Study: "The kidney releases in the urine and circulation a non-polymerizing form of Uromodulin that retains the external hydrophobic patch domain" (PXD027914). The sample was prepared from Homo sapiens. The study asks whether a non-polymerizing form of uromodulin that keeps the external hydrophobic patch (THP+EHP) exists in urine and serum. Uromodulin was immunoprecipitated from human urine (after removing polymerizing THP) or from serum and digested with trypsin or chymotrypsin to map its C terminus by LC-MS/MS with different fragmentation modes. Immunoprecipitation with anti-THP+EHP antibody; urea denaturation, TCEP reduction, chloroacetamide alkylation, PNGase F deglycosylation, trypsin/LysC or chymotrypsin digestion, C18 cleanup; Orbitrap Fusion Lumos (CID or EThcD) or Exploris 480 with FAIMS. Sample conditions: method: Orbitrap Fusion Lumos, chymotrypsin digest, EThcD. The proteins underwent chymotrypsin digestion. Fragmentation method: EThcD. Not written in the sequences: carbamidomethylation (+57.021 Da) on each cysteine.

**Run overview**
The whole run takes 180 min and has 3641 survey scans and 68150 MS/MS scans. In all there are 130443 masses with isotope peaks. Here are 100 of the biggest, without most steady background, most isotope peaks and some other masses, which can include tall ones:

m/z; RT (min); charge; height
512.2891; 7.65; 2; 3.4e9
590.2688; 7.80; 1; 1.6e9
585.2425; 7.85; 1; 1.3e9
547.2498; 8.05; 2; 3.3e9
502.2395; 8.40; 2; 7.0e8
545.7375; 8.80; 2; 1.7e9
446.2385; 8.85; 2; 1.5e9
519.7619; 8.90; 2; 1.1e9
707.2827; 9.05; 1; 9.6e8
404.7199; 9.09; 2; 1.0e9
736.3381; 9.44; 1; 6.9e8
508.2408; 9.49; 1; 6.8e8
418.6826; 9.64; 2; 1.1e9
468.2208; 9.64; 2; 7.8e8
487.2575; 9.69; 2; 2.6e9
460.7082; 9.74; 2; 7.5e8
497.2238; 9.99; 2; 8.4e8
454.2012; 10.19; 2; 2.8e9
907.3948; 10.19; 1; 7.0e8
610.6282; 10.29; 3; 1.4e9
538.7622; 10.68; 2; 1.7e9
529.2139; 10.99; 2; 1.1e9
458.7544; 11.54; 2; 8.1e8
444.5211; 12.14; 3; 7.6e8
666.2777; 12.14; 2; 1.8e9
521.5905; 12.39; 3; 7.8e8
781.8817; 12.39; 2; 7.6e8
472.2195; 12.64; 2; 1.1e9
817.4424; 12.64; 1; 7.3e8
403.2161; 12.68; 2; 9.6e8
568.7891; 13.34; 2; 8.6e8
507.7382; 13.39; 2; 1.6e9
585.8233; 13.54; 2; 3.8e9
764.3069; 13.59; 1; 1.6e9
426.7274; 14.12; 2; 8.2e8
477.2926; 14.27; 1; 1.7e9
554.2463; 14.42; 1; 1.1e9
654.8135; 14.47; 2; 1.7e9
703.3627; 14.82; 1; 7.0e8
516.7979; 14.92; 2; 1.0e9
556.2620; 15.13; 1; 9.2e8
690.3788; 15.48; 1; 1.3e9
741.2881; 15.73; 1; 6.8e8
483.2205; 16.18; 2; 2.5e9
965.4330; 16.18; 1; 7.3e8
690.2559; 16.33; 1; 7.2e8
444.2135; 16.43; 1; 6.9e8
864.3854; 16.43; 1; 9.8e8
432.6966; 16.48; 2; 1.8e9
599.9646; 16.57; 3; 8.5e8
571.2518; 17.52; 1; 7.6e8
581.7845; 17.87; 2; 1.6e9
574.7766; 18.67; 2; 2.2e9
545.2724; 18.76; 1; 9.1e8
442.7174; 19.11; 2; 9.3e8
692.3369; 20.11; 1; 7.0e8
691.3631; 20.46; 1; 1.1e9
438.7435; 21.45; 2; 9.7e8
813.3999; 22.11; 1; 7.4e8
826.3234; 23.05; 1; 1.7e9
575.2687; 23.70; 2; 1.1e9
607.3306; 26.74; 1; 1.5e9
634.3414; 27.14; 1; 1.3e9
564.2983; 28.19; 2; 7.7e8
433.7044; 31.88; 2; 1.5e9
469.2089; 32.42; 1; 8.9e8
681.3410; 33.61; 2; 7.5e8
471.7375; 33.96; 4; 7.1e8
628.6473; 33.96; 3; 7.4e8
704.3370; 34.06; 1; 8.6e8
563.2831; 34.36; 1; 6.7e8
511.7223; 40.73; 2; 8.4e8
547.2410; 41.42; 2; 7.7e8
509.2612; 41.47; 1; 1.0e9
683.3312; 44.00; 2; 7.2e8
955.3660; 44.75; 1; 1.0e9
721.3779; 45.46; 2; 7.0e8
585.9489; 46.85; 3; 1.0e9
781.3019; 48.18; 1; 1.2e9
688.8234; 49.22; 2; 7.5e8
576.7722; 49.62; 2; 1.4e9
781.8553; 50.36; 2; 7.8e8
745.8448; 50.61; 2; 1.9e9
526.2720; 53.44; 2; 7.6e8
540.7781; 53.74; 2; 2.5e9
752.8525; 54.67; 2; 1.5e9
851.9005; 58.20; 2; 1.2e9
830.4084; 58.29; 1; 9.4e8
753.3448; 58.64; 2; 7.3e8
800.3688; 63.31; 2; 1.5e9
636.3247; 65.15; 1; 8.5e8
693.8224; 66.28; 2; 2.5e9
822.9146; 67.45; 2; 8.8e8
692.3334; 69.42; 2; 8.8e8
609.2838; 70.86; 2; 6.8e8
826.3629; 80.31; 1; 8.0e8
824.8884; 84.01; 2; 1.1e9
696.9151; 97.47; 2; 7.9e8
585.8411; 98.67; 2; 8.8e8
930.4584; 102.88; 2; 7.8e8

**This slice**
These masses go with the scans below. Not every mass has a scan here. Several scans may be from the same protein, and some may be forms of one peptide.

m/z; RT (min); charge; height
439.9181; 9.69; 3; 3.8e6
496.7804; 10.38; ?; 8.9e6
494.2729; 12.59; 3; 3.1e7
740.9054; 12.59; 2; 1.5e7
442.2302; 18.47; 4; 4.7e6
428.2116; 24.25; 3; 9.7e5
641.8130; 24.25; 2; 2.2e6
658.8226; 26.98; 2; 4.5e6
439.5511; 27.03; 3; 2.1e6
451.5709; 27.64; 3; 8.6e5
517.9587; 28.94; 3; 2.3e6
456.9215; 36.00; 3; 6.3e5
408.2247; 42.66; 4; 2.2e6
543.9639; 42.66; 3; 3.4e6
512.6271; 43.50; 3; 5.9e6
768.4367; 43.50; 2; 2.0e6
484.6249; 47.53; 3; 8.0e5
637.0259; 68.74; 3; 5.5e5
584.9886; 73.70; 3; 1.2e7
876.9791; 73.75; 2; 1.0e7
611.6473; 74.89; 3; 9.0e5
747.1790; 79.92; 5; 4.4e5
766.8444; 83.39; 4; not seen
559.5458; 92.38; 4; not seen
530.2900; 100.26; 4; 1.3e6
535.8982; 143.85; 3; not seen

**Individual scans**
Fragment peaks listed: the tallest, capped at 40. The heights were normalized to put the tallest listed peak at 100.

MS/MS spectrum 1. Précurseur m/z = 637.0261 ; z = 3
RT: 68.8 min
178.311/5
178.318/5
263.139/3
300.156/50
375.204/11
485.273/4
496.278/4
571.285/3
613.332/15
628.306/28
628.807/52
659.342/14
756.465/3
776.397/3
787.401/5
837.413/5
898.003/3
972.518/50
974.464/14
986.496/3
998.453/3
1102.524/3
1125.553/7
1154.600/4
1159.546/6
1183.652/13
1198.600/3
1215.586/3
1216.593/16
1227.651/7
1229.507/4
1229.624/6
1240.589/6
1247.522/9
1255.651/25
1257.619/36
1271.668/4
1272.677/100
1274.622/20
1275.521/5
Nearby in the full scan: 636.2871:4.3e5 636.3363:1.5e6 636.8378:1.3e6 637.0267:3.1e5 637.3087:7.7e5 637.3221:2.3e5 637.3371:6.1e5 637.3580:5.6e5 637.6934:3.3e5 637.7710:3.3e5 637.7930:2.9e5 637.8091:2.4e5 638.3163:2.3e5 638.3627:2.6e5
Annotated peaks: {"756.465": "y7", "898.003": "c16^2"}
Best match: TLARRDDDPLNARVALL
Confidence in the match: 60%
Protein: Collagen alpha-2(VI) chain (COL6A2, P12110), if the peptide is right

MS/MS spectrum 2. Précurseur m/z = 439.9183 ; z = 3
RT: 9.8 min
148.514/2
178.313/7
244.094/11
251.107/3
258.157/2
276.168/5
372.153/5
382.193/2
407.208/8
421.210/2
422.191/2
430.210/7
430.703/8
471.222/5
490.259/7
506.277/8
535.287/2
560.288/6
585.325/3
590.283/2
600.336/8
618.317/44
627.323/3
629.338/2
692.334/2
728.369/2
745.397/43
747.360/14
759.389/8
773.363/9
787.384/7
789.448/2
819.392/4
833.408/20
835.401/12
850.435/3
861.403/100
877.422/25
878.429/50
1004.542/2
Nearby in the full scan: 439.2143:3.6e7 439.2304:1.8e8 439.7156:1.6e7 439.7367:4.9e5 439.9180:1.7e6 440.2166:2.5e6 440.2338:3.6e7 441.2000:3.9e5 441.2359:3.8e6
Annotated peaks: {"535.287": "c4", "1004.542": "c9"}
Best match: SRHHGPTITAKL
Confidence in the match: 60%
Protein: Protein AMBP (AMBP, P02760), if the peptide is right

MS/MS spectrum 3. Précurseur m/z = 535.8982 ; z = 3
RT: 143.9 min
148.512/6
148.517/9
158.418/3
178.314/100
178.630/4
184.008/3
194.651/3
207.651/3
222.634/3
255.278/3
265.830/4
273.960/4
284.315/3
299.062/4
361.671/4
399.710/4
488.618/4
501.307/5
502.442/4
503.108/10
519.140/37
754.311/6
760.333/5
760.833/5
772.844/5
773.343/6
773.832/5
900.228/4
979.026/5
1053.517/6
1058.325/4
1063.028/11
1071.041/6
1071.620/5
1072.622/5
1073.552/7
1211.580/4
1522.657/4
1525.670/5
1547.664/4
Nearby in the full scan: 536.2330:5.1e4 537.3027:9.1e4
Annotated peaks: no assignments
Best match: none found

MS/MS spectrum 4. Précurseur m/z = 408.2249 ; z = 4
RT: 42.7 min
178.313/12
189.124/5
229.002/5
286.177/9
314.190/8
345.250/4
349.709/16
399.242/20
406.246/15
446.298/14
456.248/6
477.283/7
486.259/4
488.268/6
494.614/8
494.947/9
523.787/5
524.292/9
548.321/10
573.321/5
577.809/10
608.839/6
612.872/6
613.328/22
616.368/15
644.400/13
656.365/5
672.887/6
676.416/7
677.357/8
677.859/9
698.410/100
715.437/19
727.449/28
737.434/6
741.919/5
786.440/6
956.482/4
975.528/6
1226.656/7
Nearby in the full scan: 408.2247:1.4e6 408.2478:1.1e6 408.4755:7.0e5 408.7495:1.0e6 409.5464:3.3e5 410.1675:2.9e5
Annotated peaks: {"486.259": "z4", "656.365": "z6 +AV", "577.809": "z11^2", "613.328": "z12^2 +A", "677.357": "z13^2 +Q", "406.246": "c3 +FLQ", "477.283": "c4 +A", "548.321": "c5 +A", "676.416": "c6 +K", "975.528": "c9 +DPS", "488.268": "c9^2", "523.787": "c10^2 +A", "573.321": "c11^2 +V", "608.839": "c12^2 +A", "672.887": "c13^2 +K", "494.614": "c14^3 +H", "956.482": "z9+H", "1226.656": "z12+H", "494.947": "c14^3 isotope", "677.859": "z13^2 isotope"}
Best match: FLQAAKDPSAVAKHF
Confidence in the match: 99%
Protein: Glucose-6-phosphate isomerase (GPI, P06744)

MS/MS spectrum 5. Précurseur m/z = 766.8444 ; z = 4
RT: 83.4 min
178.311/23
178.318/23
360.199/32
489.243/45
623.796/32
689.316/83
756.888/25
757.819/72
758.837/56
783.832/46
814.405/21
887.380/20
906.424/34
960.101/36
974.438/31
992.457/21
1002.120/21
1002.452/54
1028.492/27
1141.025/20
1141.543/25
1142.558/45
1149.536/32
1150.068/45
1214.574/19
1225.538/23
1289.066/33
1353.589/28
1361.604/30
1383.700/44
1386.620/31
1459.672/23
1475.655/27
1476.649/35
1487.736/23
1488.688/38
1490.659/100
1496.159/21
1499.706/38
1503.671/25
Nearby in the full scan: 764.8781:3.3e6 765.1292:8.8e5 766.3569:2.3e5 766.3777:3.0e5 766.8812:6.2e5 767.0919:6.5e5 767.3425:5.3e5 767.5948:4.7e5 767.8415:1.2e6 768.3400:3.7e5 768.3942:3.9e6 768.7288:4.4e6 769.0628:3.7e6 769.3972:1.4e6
Annotated peaks: {"1361.604": "y22^2", "960.101": "y23^3 +R", "783.832": "z13^2", "1289.066": "z21^2", "1353.589": "z22^2 +E", "360.199": "c3 +DAR", "489.243": "c4 +E", "1028.492": "c8", "1386.620": "c11 +CPT", "1499.706": "c12 +I", "814.405": "c13^2 +K", "906.424": "c23^3"}
Best match: DAREQWPQCPTIKEIRDQGSCGSCW
Confidence in the match: 90%
Protein: Cathepsin B (CTSB, P07858)

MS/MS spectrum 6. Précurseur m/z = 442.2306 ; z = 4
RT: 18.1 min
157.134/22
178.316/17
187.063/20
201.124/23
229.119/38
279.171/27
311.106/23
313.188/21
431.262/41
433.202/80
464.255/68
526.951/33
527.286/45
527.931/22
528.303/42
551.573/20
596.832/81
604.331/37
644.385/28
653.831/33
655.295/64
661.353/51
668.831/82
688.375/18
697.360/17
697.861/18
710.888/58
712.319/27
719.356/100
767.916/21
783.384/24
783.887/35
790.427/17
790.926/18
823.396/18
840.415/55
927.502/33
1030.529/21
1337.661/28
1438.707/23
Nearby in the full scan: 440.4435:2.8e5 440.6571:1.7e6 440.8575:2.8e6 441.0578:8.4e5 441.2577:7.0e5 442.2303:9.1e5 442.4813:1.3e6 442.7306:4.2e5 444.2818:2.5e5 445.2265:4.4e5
Annotated peaks: {"527.931": "y14^3", "712.319": "z6", "840.415": "z7 +K", "668.831": "z12^2", "719.356": "z13^2 +T", "783.384": "z14^2 +Q", "313.188": "b3 +AIQ", "431.262": "c4", "644.385": "c6 +RG", "927.502": "c9 +GPE", "464.255": "c9^2", "528.303": "c10^2 +K", "596.832": "c11^2 +H", "661.353": "c12^2 +E", "710.888": "c13^2 +V", "526.951": "c15^3 +TG", "1337.661": "z12+H", "1438.707": "z13+H", "157.134": "a2", "201.124": "VT internal", "229.119": "EV internal", "527.286": "c15^3 isotope", "783.887": "z14^2 isotope"}
Best match: AIQTRGGPEKHEVTGW
Confidence in the match: 99%
Protein: Insulin-like growth factor-binding protein 7 (IGFBP7, Q16270)

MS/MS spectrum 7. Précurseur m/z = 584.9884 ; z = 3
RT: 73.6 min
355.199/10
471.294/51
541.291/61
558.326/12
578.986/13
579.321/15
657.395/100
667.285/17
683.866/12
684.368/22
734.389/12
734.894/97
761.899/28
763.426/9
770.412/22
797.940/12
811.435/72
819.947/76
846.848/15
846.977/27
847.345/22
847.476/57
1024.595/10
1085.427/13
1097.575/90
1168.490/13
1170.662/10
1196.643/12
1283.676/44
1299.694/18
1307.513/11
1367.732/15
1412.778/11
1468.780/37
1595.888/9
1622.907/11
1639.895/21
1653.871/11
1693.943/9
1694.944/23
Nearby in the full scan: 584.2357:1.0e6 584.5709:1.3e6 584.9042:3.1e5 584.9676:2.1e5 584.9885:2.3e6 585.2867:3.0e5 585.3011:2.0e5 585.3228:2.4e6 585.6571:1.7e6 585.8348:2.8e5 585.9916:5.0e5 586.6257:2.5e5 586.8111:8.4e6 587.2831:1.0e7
Annotated peaks: {"1299.694": "y12", "1097.575": "z10", "1196.643": "z11 +V", "1283.676": "z12 +S", "761.899": "b14^2", "811.435": "b15^2 +V", "471.294": "c4", "558.326": "c5 +S", "657.395": "c6 +V", "1024.595": "c9 +RPN", "1367.732": "c12 +DEV", "684.368": "c12^2", "1468.780": "c13 +T", "734.894": "c13^2", "770.412": "c14^2 +A", "819.947": "c15^2 +V", "1412.778": "z13+H", "1622.907": "z15+H", "578.986": "parent-H2O^3", "579.321": "parent-H2O^3 isotope"}
Best match: DIPKSVRPNDEVTAVL
Confidence in the match: 99%
Protein: Prolactin-inducible protein (PIP, P12273)

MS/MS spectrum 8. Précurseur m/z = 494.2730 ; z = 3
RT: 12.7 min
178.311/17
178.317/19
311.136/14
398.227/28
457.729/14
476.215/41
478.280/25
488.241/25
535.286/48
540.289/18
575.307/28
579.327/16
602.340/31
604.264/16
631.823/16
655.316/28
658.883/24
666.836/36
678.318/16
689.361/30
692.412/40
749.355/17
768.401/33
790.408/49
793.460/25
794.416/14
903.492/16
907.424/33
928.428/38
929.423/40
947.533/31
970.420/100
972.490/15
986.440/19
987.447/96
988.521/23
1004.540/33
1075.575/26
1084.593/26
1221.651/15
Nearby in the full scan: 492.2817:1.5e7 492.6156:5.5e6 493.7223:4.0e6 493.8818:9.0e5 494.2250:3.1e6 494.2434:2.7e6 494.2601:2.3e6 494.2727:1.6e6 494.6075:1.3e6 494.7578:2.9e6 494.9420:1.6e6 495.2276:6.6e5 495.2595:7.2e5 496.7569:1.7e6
Annotated peaks: {"478.280": "z4", "579.327": "z5 +T", "692.412": "z6 +I", "793.460": "z7 +T", "947.533": "z9 +GP", "1084.593": "z10 +H", "1221.651": "z11 +H", "398.227": "c3 +SRH", "535.286": "c4 +H", "689.361": "c6 +GP", "790.408": "c7 +T", "903.492": "c8 +I", "1004.540": "c9 +T", "1075.575": "c10 +A", "602.340": "c11^2 +K", "658.883": "c12^2 +L"}
Best match: SRHHGPTITAKLY
Confidence in the match: 99%
Protein: Protein AMBP (AMBP, P02760)

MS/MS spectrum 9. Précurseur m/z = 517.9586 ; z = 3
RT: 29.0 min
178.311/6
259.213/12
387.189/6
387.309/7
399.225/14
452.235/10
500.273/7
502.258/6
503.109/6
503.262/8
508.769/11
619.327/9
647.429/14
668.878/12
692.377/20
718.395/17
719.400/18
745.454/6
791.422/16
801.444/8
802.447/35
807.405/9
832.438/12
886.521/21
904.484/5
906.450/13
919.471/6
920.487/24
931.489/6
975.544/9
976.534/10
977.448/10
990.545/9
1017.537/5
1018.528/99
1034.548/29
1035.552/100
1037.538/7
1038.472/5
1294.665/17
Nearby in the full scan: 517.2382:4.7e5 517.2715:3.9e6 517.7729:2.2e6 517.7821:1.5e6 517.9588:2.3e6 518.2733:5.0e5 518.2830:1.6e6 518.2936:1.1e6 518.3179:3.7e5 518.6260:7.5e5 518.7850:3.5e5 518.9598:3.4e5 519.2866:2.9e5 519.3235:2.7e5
Annotated peaks: {"791.422": "z7", "906.450": "z8 +D", "1294.665": "z11 +KIM(+15.99)", "259.213": "c2 +LK", "387.309": "c3 +K", "647.429": "c5 +IM(+15.99)", "668.878": "c11^2", "719.400": "c12^2 +T"}
Best match: LKKIM(+15.99)DRMTVSTL
Confidence in the match: 99%
Protein: Protein AMBP (AMBP, P02760)

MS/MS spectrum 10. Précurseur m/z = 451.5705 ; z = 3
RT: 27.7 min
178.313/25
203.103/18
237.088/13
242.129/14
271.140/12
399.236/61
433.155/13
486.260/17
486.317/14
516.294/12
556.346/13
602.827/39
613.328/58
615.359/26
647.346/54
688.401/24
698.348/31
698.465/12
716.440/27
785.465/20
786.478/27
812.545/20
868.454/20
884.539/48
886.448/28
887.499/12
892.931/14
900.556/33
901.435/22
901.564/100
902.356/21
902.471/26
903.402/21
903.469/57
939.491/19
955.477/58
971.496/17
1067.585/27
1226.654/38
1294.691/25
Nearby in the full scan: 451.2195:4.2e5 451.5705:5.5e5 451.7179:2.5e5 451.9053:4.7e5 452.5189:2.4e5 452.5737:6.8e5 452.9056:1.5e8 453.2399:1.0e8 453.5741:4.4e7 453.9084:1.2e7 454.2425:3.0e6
Relative to scan 4, this peptide measures about 277.18 Da lighter. Shared peaks include scan 4's z4 and z12^2. Moved by the same mass: that scan's c5 to 271.140 (c3 here), c6 to 399.236 (c4 here), c9 to 698.348 (c7 here).
Annotated peaks: {"971.496": "y9", "486.260": "z4", "955.477": "z9", "613.328": "z12^2 +AAK", "271.140": "c3 +(-17.03)-QAA", "399.236": "c4 +K", "698.348": "c7 +DPS", "868.454": "c9 +AV", "939.491": "c10 +A", "1067.585": "c11 +K", "602.827": "c12^2 +H", "1226.654": "z12+H", "237.088": "b3-NH3"}
Best match: (-17.03)-QAAKDPSAVAKHF
Confidence in the match: 99%
Protein: Glucose-6-phosphate isomerase (GPI, P06744)

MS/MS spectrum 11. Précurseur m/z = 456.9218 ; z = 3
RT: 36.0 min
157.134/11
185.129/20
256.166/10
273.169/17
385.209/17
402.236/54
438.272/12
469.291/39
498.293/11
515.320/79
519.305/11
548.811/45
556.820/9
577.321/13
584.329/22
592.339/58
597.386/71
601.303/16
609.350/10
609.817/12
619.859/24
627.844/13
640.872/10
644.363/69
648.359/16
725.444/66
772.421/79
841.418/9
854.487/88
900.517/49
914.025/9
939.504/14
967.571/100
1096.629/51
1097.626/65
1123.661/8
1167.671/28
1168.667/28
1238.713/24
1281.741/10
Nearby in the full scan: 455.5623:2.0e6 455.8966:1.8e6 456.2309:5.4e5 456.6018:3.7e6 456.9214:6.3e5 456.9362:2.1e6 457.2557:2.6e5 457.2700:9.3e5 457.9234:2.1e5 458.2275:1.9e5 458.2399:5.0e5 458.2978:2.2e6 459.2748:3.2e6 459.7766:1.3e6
Annotated peaks: {"939.504": "z9", "841.418": "c8", "577.321": "c11^2 +IAK", "627.844": "c12^2 +T"}
Best match: VSNIDGTHIAKTL
Confidence in the match: 90%
Protein: Glucose-6-phosphate isomerase (GPI, P06744)

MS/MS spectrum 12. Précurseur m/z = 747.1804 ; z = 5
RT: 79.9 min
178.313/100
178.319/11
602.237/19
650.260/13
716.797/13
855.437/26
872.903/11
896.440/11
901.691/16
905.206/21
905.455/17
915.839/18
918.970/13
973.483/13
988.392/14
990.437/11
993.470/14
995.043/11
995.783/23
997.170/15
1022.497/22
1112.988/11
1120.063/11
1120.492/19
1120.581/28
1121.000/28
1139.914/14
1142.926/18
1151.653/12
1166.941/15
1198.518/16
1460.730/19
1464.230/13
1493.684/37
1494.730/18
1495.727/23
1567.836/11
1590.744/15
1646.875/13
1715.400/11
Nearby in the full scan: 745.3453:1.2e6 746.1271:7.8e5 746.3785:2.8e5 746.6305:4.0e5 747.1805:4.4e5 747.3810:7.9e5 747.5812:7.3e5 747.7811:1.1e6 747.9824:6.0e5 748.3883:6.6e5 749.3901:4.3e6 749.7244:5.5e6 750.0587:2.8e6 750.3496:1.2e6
Annotated peaks: {"995.043": "z19^2", "915.839": "z27^3", "1142.926": "z34^3", "602.237": "c5", "988.392": "c9", "716.797": "c14^2", "872.903": "c17^2 +AKI", "1022.497": "c20^2 +TVV", "973.483": "c28^3", "1139.914": "c33^3"}
Best match: ECHASNSQGQASASAKITVVDALHEIPVKKGEGAEL
Confidence in the match: 60%
Protein: Insulin-like growth factor-binding protein 7 (IGFBP7, Q16270), if the peptide is right

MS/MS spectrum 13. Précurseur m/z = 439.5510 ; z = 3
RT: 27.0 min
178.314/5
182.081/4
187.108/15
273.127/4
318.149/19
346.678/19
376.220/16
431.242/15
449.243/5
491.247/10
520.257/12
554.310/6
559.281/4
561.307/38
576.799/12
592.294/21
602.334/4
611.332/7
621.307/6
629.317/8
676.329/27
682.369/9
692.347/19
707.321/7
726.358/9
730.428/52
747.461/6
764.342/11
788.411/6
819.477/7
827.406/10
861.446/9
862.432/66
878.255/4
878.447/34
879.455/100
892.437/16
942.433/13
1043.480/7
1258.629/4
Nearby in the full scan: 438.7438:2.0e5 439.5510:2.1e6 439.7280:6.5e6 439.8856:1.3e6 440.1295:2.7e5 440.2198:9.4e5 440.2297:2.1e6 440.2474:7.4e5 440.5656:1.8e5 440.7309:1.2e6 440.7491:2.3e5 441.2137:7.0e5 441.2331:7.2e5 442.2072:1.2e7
Annotated peaks: {"182.081": "y1 +Y", "554.310": "z4", "611.332": "z5 +G", "726.358": "z6 +D", "827.406": "z7 +T", "942.433": "z8 +D", "1043.480": "z9 +T", "376.220": "c3 +EKT", "491.247": "c4 +D", "592.294": "c5 +T", "707.321": "c6 +D", "764.342": "c7 +G", "892.437": "c8 +K", "520.257": "c9^2 +F", "576.799": "c10^2 +L", "559.281": "b10-H2O^2"}
Best match: EKTDTDGKFLY
Confidence in the match: 99%
Protein: Protein AMBP (AMBP, P02760)

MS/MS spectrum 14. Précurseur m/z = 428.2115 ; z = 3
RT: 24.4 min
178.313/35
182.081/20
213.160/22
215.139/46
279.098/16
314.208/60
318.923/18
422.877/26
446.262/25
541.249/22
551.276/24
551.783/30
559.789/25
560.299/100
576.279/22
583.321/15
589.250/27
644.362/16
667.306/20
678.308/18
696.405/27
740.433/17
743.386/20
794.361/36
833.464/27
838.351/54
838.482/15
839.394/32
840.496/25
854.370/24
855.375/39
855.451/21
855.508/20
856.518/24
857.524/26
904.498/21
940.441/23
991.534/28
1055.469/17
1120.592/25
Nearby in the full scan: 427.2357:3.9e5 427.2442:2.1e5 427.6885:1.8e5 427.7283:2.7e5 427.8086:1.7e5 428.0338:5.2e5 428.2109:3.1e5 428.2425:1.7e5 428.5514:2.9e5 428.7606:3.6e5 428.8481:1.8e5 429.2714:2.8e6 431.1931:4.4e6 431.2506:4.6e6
Annotated peaks: {"182.081": "y1 +Y", "743.386": "z6", "551.276": "b10^2", "541.249": "c5", "678.308": "c6 +H", "559.789": "c10^2", "279.098": "y2-H2O", "576.279": "y10-NH3^2", "551.783": "b10^2 isotope"}
Best match: NTNHGHILVDY
Confidence in the match: 85%
Protein: Glucose-6-phosphate isomerase (GPI, P06744)

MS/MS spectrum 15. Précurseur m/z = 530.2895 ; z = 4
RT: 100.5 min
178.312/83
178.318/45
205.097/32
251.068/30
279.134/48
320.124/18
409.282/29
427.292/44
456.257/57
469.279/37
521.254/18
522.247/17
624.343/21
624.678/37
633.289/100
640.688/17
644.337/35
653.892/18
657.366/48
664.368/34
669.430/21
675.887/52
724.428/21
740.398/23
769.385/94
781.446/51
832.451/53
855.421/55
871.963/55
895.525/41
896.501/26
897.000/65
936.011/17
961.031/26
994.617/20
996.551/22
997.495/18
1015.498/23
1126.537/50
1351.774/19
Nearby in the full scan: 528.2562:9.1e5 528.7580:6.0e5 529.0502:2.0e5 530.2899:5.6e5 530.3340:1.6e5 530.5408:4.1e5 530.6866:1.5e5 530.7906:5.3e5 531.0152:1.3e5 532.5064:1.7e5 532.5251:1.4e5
Annotated peaks: {"724.428": "z6", "675.887": "z11^2", "832.451": "z14^2 +SPE", "896.501": "z15^2 +K", "640.688": "z17^3 +AG", "664.368": "z18^3 +A", "456.257": "c5", "769.385": "c8 +SPE", "997.495": "c10 +DL", "1126.537": "c11 +E", "871.963": "c16^2", "936.011": "c17^2 +K", "624.343": "c17^3", "657.366": "c18^3 +V", "994.617": "z8+H", "1351.774": "z11+H", "624.678": "c17^3 isotope"}
Best match: (-17.03)-QAAGKSPEDLERLLPHKVF
Confidence in the match: 99%
Protein: Glucose-6-phosphate isomerase (GPI, P06744)

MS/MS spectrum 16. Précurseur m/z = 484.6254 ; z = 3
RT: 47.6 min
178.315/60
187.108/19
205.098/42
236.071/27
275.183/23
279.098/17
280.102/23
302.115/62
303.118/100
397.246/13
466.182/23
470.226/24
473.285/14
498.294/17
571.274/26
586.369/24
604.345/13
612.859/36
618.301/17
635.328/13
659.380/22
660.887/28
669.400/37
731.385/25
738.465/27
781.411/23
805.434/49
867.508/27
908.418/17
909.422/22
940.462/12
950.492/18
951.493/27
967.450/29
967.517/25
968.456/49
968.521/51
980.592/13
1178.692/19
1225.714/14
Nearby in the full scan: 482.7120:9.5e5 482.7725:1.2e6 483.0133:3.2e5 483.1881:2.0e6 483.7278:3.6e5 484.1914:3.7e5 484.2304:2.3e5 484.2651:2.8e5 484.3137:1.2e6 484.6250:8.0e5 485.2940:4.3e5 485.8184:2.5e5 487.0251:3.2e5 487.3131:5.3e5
Annotated peaks: {"738.465": "z7", "867.508": "z8 +E", "980.592": "z9 +L", "1178.692": "z11 +TP", "604.345": "b11^2", "660.887": "b12^2 +L", "275.183": "c2 +RT", "473.285": "c4 +TP", "586.369": "c5 +L", "612.859": "c11^2", "669.400": "c12^2 +L"}
Best match: RTTPLEKNAPVLL
Confidence in the match: 99%
Protein: Glucose-6-phosphate isomerase (GPI, P06744)

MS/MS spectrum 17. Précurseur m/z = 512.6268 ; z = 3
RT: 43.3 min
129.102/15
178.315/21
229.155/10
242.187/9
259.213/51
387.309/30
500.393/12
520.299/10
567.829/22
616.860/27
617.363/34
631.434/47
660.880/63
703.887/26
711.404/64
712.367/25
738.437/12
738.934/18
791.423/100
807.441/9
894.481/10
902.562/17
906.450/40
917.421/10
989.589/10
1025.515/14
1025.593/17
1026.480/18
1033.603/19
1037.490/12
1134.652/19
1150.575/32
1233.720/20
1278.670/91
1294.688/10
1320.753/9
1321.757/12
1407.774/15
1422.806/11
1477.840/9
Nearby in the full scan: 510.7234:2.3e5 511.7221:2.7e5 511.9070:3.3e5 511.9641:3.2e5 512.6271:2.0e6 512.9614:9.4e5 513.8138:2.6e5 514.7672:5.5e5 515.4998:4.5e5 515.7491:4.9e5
Relative to scan 9, the neutral mass is about 16.00 Da lighter. The peaks in common include that scan's c2, c3, z7 and z8. Moved by the same mass, divided by the ion's charge: scan 9's c5 to 631.434, c11^2 to 660.880, c12^2 to 711.404, z11 to 1278.670.
Annotated peaks: {"520.299": "y5", "807.441": "y7 +RM", "1294.688": "y11", "791.423": "z7", "906.450": "z8 +D", "1037.490": "z9 +M", "1150.575": "z10 +I", "1278.670": "z11 +K", "703.887": "z12^2 +K", "242.187": "b2 +LK", "259.213": "c2 +LK", "387.309": "c3 +K", "500.393": "c4 +I", "631.434": "c5 +M", "902.562": "c7 +DR", "1033.603": "c8 +M", "1134.652": "c9 +T", "567.829": "c9^2", "1233.720": "c10 +V", "617.363": "c10^2", "1320.753": "c11 +S", "660.880": "c11^2", "711.404": "c12^2 +T", "1407.774": "z12+H", "1321.757": "c11 isotope"}
Best match: LKKIMDRMTVSTL
Confidence in the match: 99%
Protein: Protein AMBP (AMBP, P02760)

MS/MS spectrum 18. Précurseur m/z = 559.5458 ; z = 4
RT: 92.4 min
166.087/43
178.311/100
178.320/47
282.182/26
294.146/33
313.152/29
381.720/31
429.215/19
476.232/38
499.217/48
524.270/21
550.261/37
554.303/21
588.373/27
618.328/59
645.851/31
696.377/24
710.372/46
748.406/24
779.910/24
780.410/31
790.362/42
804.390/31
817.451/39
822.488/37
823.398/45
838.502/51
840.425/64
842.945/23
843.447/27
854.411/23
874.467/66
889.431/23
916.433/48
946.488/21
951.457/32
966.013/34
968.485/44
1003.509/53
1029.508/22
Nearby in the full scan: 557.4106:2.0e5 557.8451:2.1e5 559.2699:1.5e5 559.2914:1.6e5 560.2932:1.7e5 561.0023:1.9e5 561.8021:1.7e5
Annotated peaks: {"166.087": "y1 +F", "381.720": "y6^2", "817.451": "z7", "946.488": "z8 +E", "889.431": "z15^2", "524.270": "b14^3", "588.373": "c5", "748.406": "c6 +C", "645.851": "c11^2", "710.372": "c12^2 +E", "842.945": "c15^2 +APP", "966.013": "c17^2 +FV", "696.377": "c18^3 +R", "843.447": "c15^2 isotope"}
Best match: SLKIECGPKYPEAPPFVRF
Confidence in the match: 99%
Protein: Ubiquitin-conjugating enzyme E2 variant 1 (UBE2V1, Q13404)

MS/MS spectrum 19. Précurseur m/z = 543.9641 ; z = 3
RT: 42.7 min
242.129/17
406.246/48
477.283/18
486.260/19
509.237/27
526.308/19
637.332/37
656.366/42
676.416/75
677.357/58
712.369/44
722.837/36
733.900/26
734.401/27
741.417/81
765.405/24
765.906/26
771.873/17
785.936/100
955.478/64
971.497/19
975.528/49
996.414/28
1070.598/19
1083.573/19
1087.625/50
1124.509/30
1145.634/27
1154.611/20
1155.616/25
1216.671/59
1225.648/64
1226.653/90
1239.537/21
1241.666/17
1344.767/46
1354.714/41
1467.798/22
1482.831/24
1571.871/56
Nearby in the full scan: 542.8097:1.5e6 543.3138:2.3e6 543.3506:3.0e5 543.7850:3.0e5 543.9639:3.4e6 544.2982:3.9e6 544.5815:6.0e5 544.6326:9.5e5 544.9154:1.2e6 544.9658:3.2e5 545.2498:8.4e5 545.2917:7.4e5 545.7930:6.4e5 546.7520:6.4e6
Same neutral mass as scan 4, in a different charge state and at about the same time. The peaks in common include that scan's c3, c4, c6, c9, z4, z6 and z13^2.
Annotated peaks: {"971.497": "y9", "1241.666": "y12 +AAK", "486.260": "z4", "656.366": "z6 +AV", "955.478": "z9 +DPS", "1083.573": "z10 +K", "1154.611": "z11 +A", "1225.648": "z12 +A", "677.357": "z13^2 +Q", "733.900": "z14^2 +L", "406.246": "c3 +FLQ", "477.283": "c4 +A", "676.416": "c6 +AK", "975.528": "c9 +DPS", "1145.634": "c11 +AV", "1216.671": "c12 +A", "1344.767": "c13 +K", "741.417": "c14^2 +H", "1155.616": "z11+H", "1226.653": "z12+H", "1354.714": "z13+H", "1467.798": "z14+H", "734.401": "z14^2 isotope"}
Best match: FLQAAKDPSAVAKHF
Confidence in the match: 99%
Protein: Glucose-6-phosphate isomerase (GPI, P06744)

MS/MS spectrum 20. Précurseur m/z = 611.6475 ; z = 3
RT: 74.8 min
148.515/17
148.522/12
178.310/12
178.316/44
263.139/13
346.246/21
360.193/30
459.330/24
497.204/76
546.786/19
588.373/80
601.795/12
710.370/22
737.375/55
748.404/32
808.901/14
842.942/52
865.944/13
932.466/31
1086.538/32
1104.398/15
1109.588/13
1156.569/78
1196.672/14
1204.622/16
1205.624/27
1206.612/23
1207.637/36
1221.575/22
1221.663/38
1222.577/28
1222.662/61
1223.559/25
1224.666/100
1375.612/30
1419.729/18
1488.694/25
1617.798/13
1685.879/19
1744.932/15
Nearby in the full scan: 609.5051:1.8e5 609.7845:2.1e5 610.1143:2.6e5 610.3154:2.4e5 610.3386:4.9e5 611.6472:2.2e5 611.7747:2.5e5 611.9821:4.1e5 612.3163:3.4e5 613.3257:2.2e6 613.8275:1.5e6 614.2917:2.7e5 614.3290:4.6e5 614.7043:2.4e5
Relative to scan 18, this peptide measures about 402.23 Da lighter. Shared peaks include that scan's c5, c6, c12^2 and c15^2.
Annotated peaks: {"263.139": "y2 +PF", "360.193": "y3 +P", "932.466": "z8", "1086.538": "z10 +GP", "1375.612": "z12 +EC", "1488.694": "z13 +I", "808.901": "z14^2 +K", "737.375": "b13^2", "346.246": "c3 +SLK", "459.330": "c4 +I", "588.373": "c5 +E", "748.404": "c6 +C", "1419.729": "c12", "710.370": "c12^2", "842.942": "c15^2 +APP", "1617.798": "z14+H"}
Best match: SLKIECGPKYPEAPPF
Confidence in the match: 99%
Protein: Ubiquitin-conjugating enzyme E2 variant 1 (UBE2V1, Q13404)

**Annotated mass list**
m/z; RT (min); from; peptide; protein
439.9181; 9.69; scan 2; SRHHGPTITAKL (uncertain); AMBP, if the peptide is right
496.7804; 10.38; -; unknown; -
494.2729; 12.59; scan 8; SRHHGPTITAKLY; AMBP
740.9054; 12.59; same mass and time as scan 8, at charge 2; SRHHGPTITAKLY; AMBP
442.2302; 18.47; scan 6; AIQTRGGPEKHEVTGW; IGFBP7
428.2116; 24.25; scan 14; NTNHGHILVDY; GPI
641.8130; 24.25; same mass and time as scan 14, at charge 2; NTNHGHILVDY; GPI
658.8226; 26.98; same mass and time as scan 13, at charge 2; EKTDTDGKFLY; AMBP
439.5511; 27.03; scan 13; EKTDTDGKFLY; AMBP
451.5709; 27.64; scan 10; (-17.03)-QAAKDPSAVAKHF; GPI
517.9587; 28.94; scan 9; LKKIM(+15.99)DRMTVSTL; AMBP
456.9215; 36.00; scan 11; VSNIDGTHIAKTL; GPI
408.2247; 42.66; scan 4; FLQAAKDPSAVAKHF; GPI
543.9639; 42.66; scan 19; FLQAAKDPSAVAKHF; GPI
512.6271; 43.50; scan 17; LKKIMDRMTVSTL; AMBP
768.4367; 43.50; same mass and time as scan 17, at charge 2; LKKIMDRMTVSTL; AMBP
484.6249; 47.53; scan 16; RTTPLEKNAPVLL; GPI
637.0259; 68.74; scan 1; TLARRDDDPLNARVALL (uncertain); COL6A2, if the peptide is right
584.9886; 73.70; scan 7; DIPKSVRPNDEVTAVL; PIP
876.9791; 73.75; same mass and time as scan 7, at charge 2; DIPKSVRPNDEVTAVL; PIP
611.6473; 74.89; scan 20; SLKIECGPKYPEAPPF; UBE2V1
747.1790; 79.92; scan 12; ECHASNSQGQASASAKITVVDALHEIPVKKGEGAEL (uncertain); IGFBP7, if the peptide is right
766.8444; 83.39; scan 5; DAREQWPQCPTIKEIRDQGSCGSCW; CTSB
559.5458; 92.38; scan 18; SLKIECGPKYPEAPPFVRF; UBE2V1
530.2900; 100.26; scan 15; (-17.03)-QAAGKSPEDLERLLPHKVF; GPI
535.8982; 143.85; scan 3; unknown; -

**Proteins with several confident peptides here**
- Scans 4, 10, 11, 14, 15, 16 and 19: 6 peptides of Glucose-6-phosphate isomerase (GPI, P06744). These scans cover residues 45-55, 184-196, 229-243, 308-320 and 450-468 of its 558 residues.
- Scans 8, 9, 13 and 17: 3 peptides of Protein AMBP (AMBP, P02760). These scans cover residues 56-68, 99-109 and 139-151 of its 352 residues. Scan 2 may belong here too.
- Scans 18 and 20: 2 peptides of Ubiquitin-conjugating enzyme E2 variant 1 (UBE2V1, Q13404). These scans cover residues 66-84 of its 147 residues.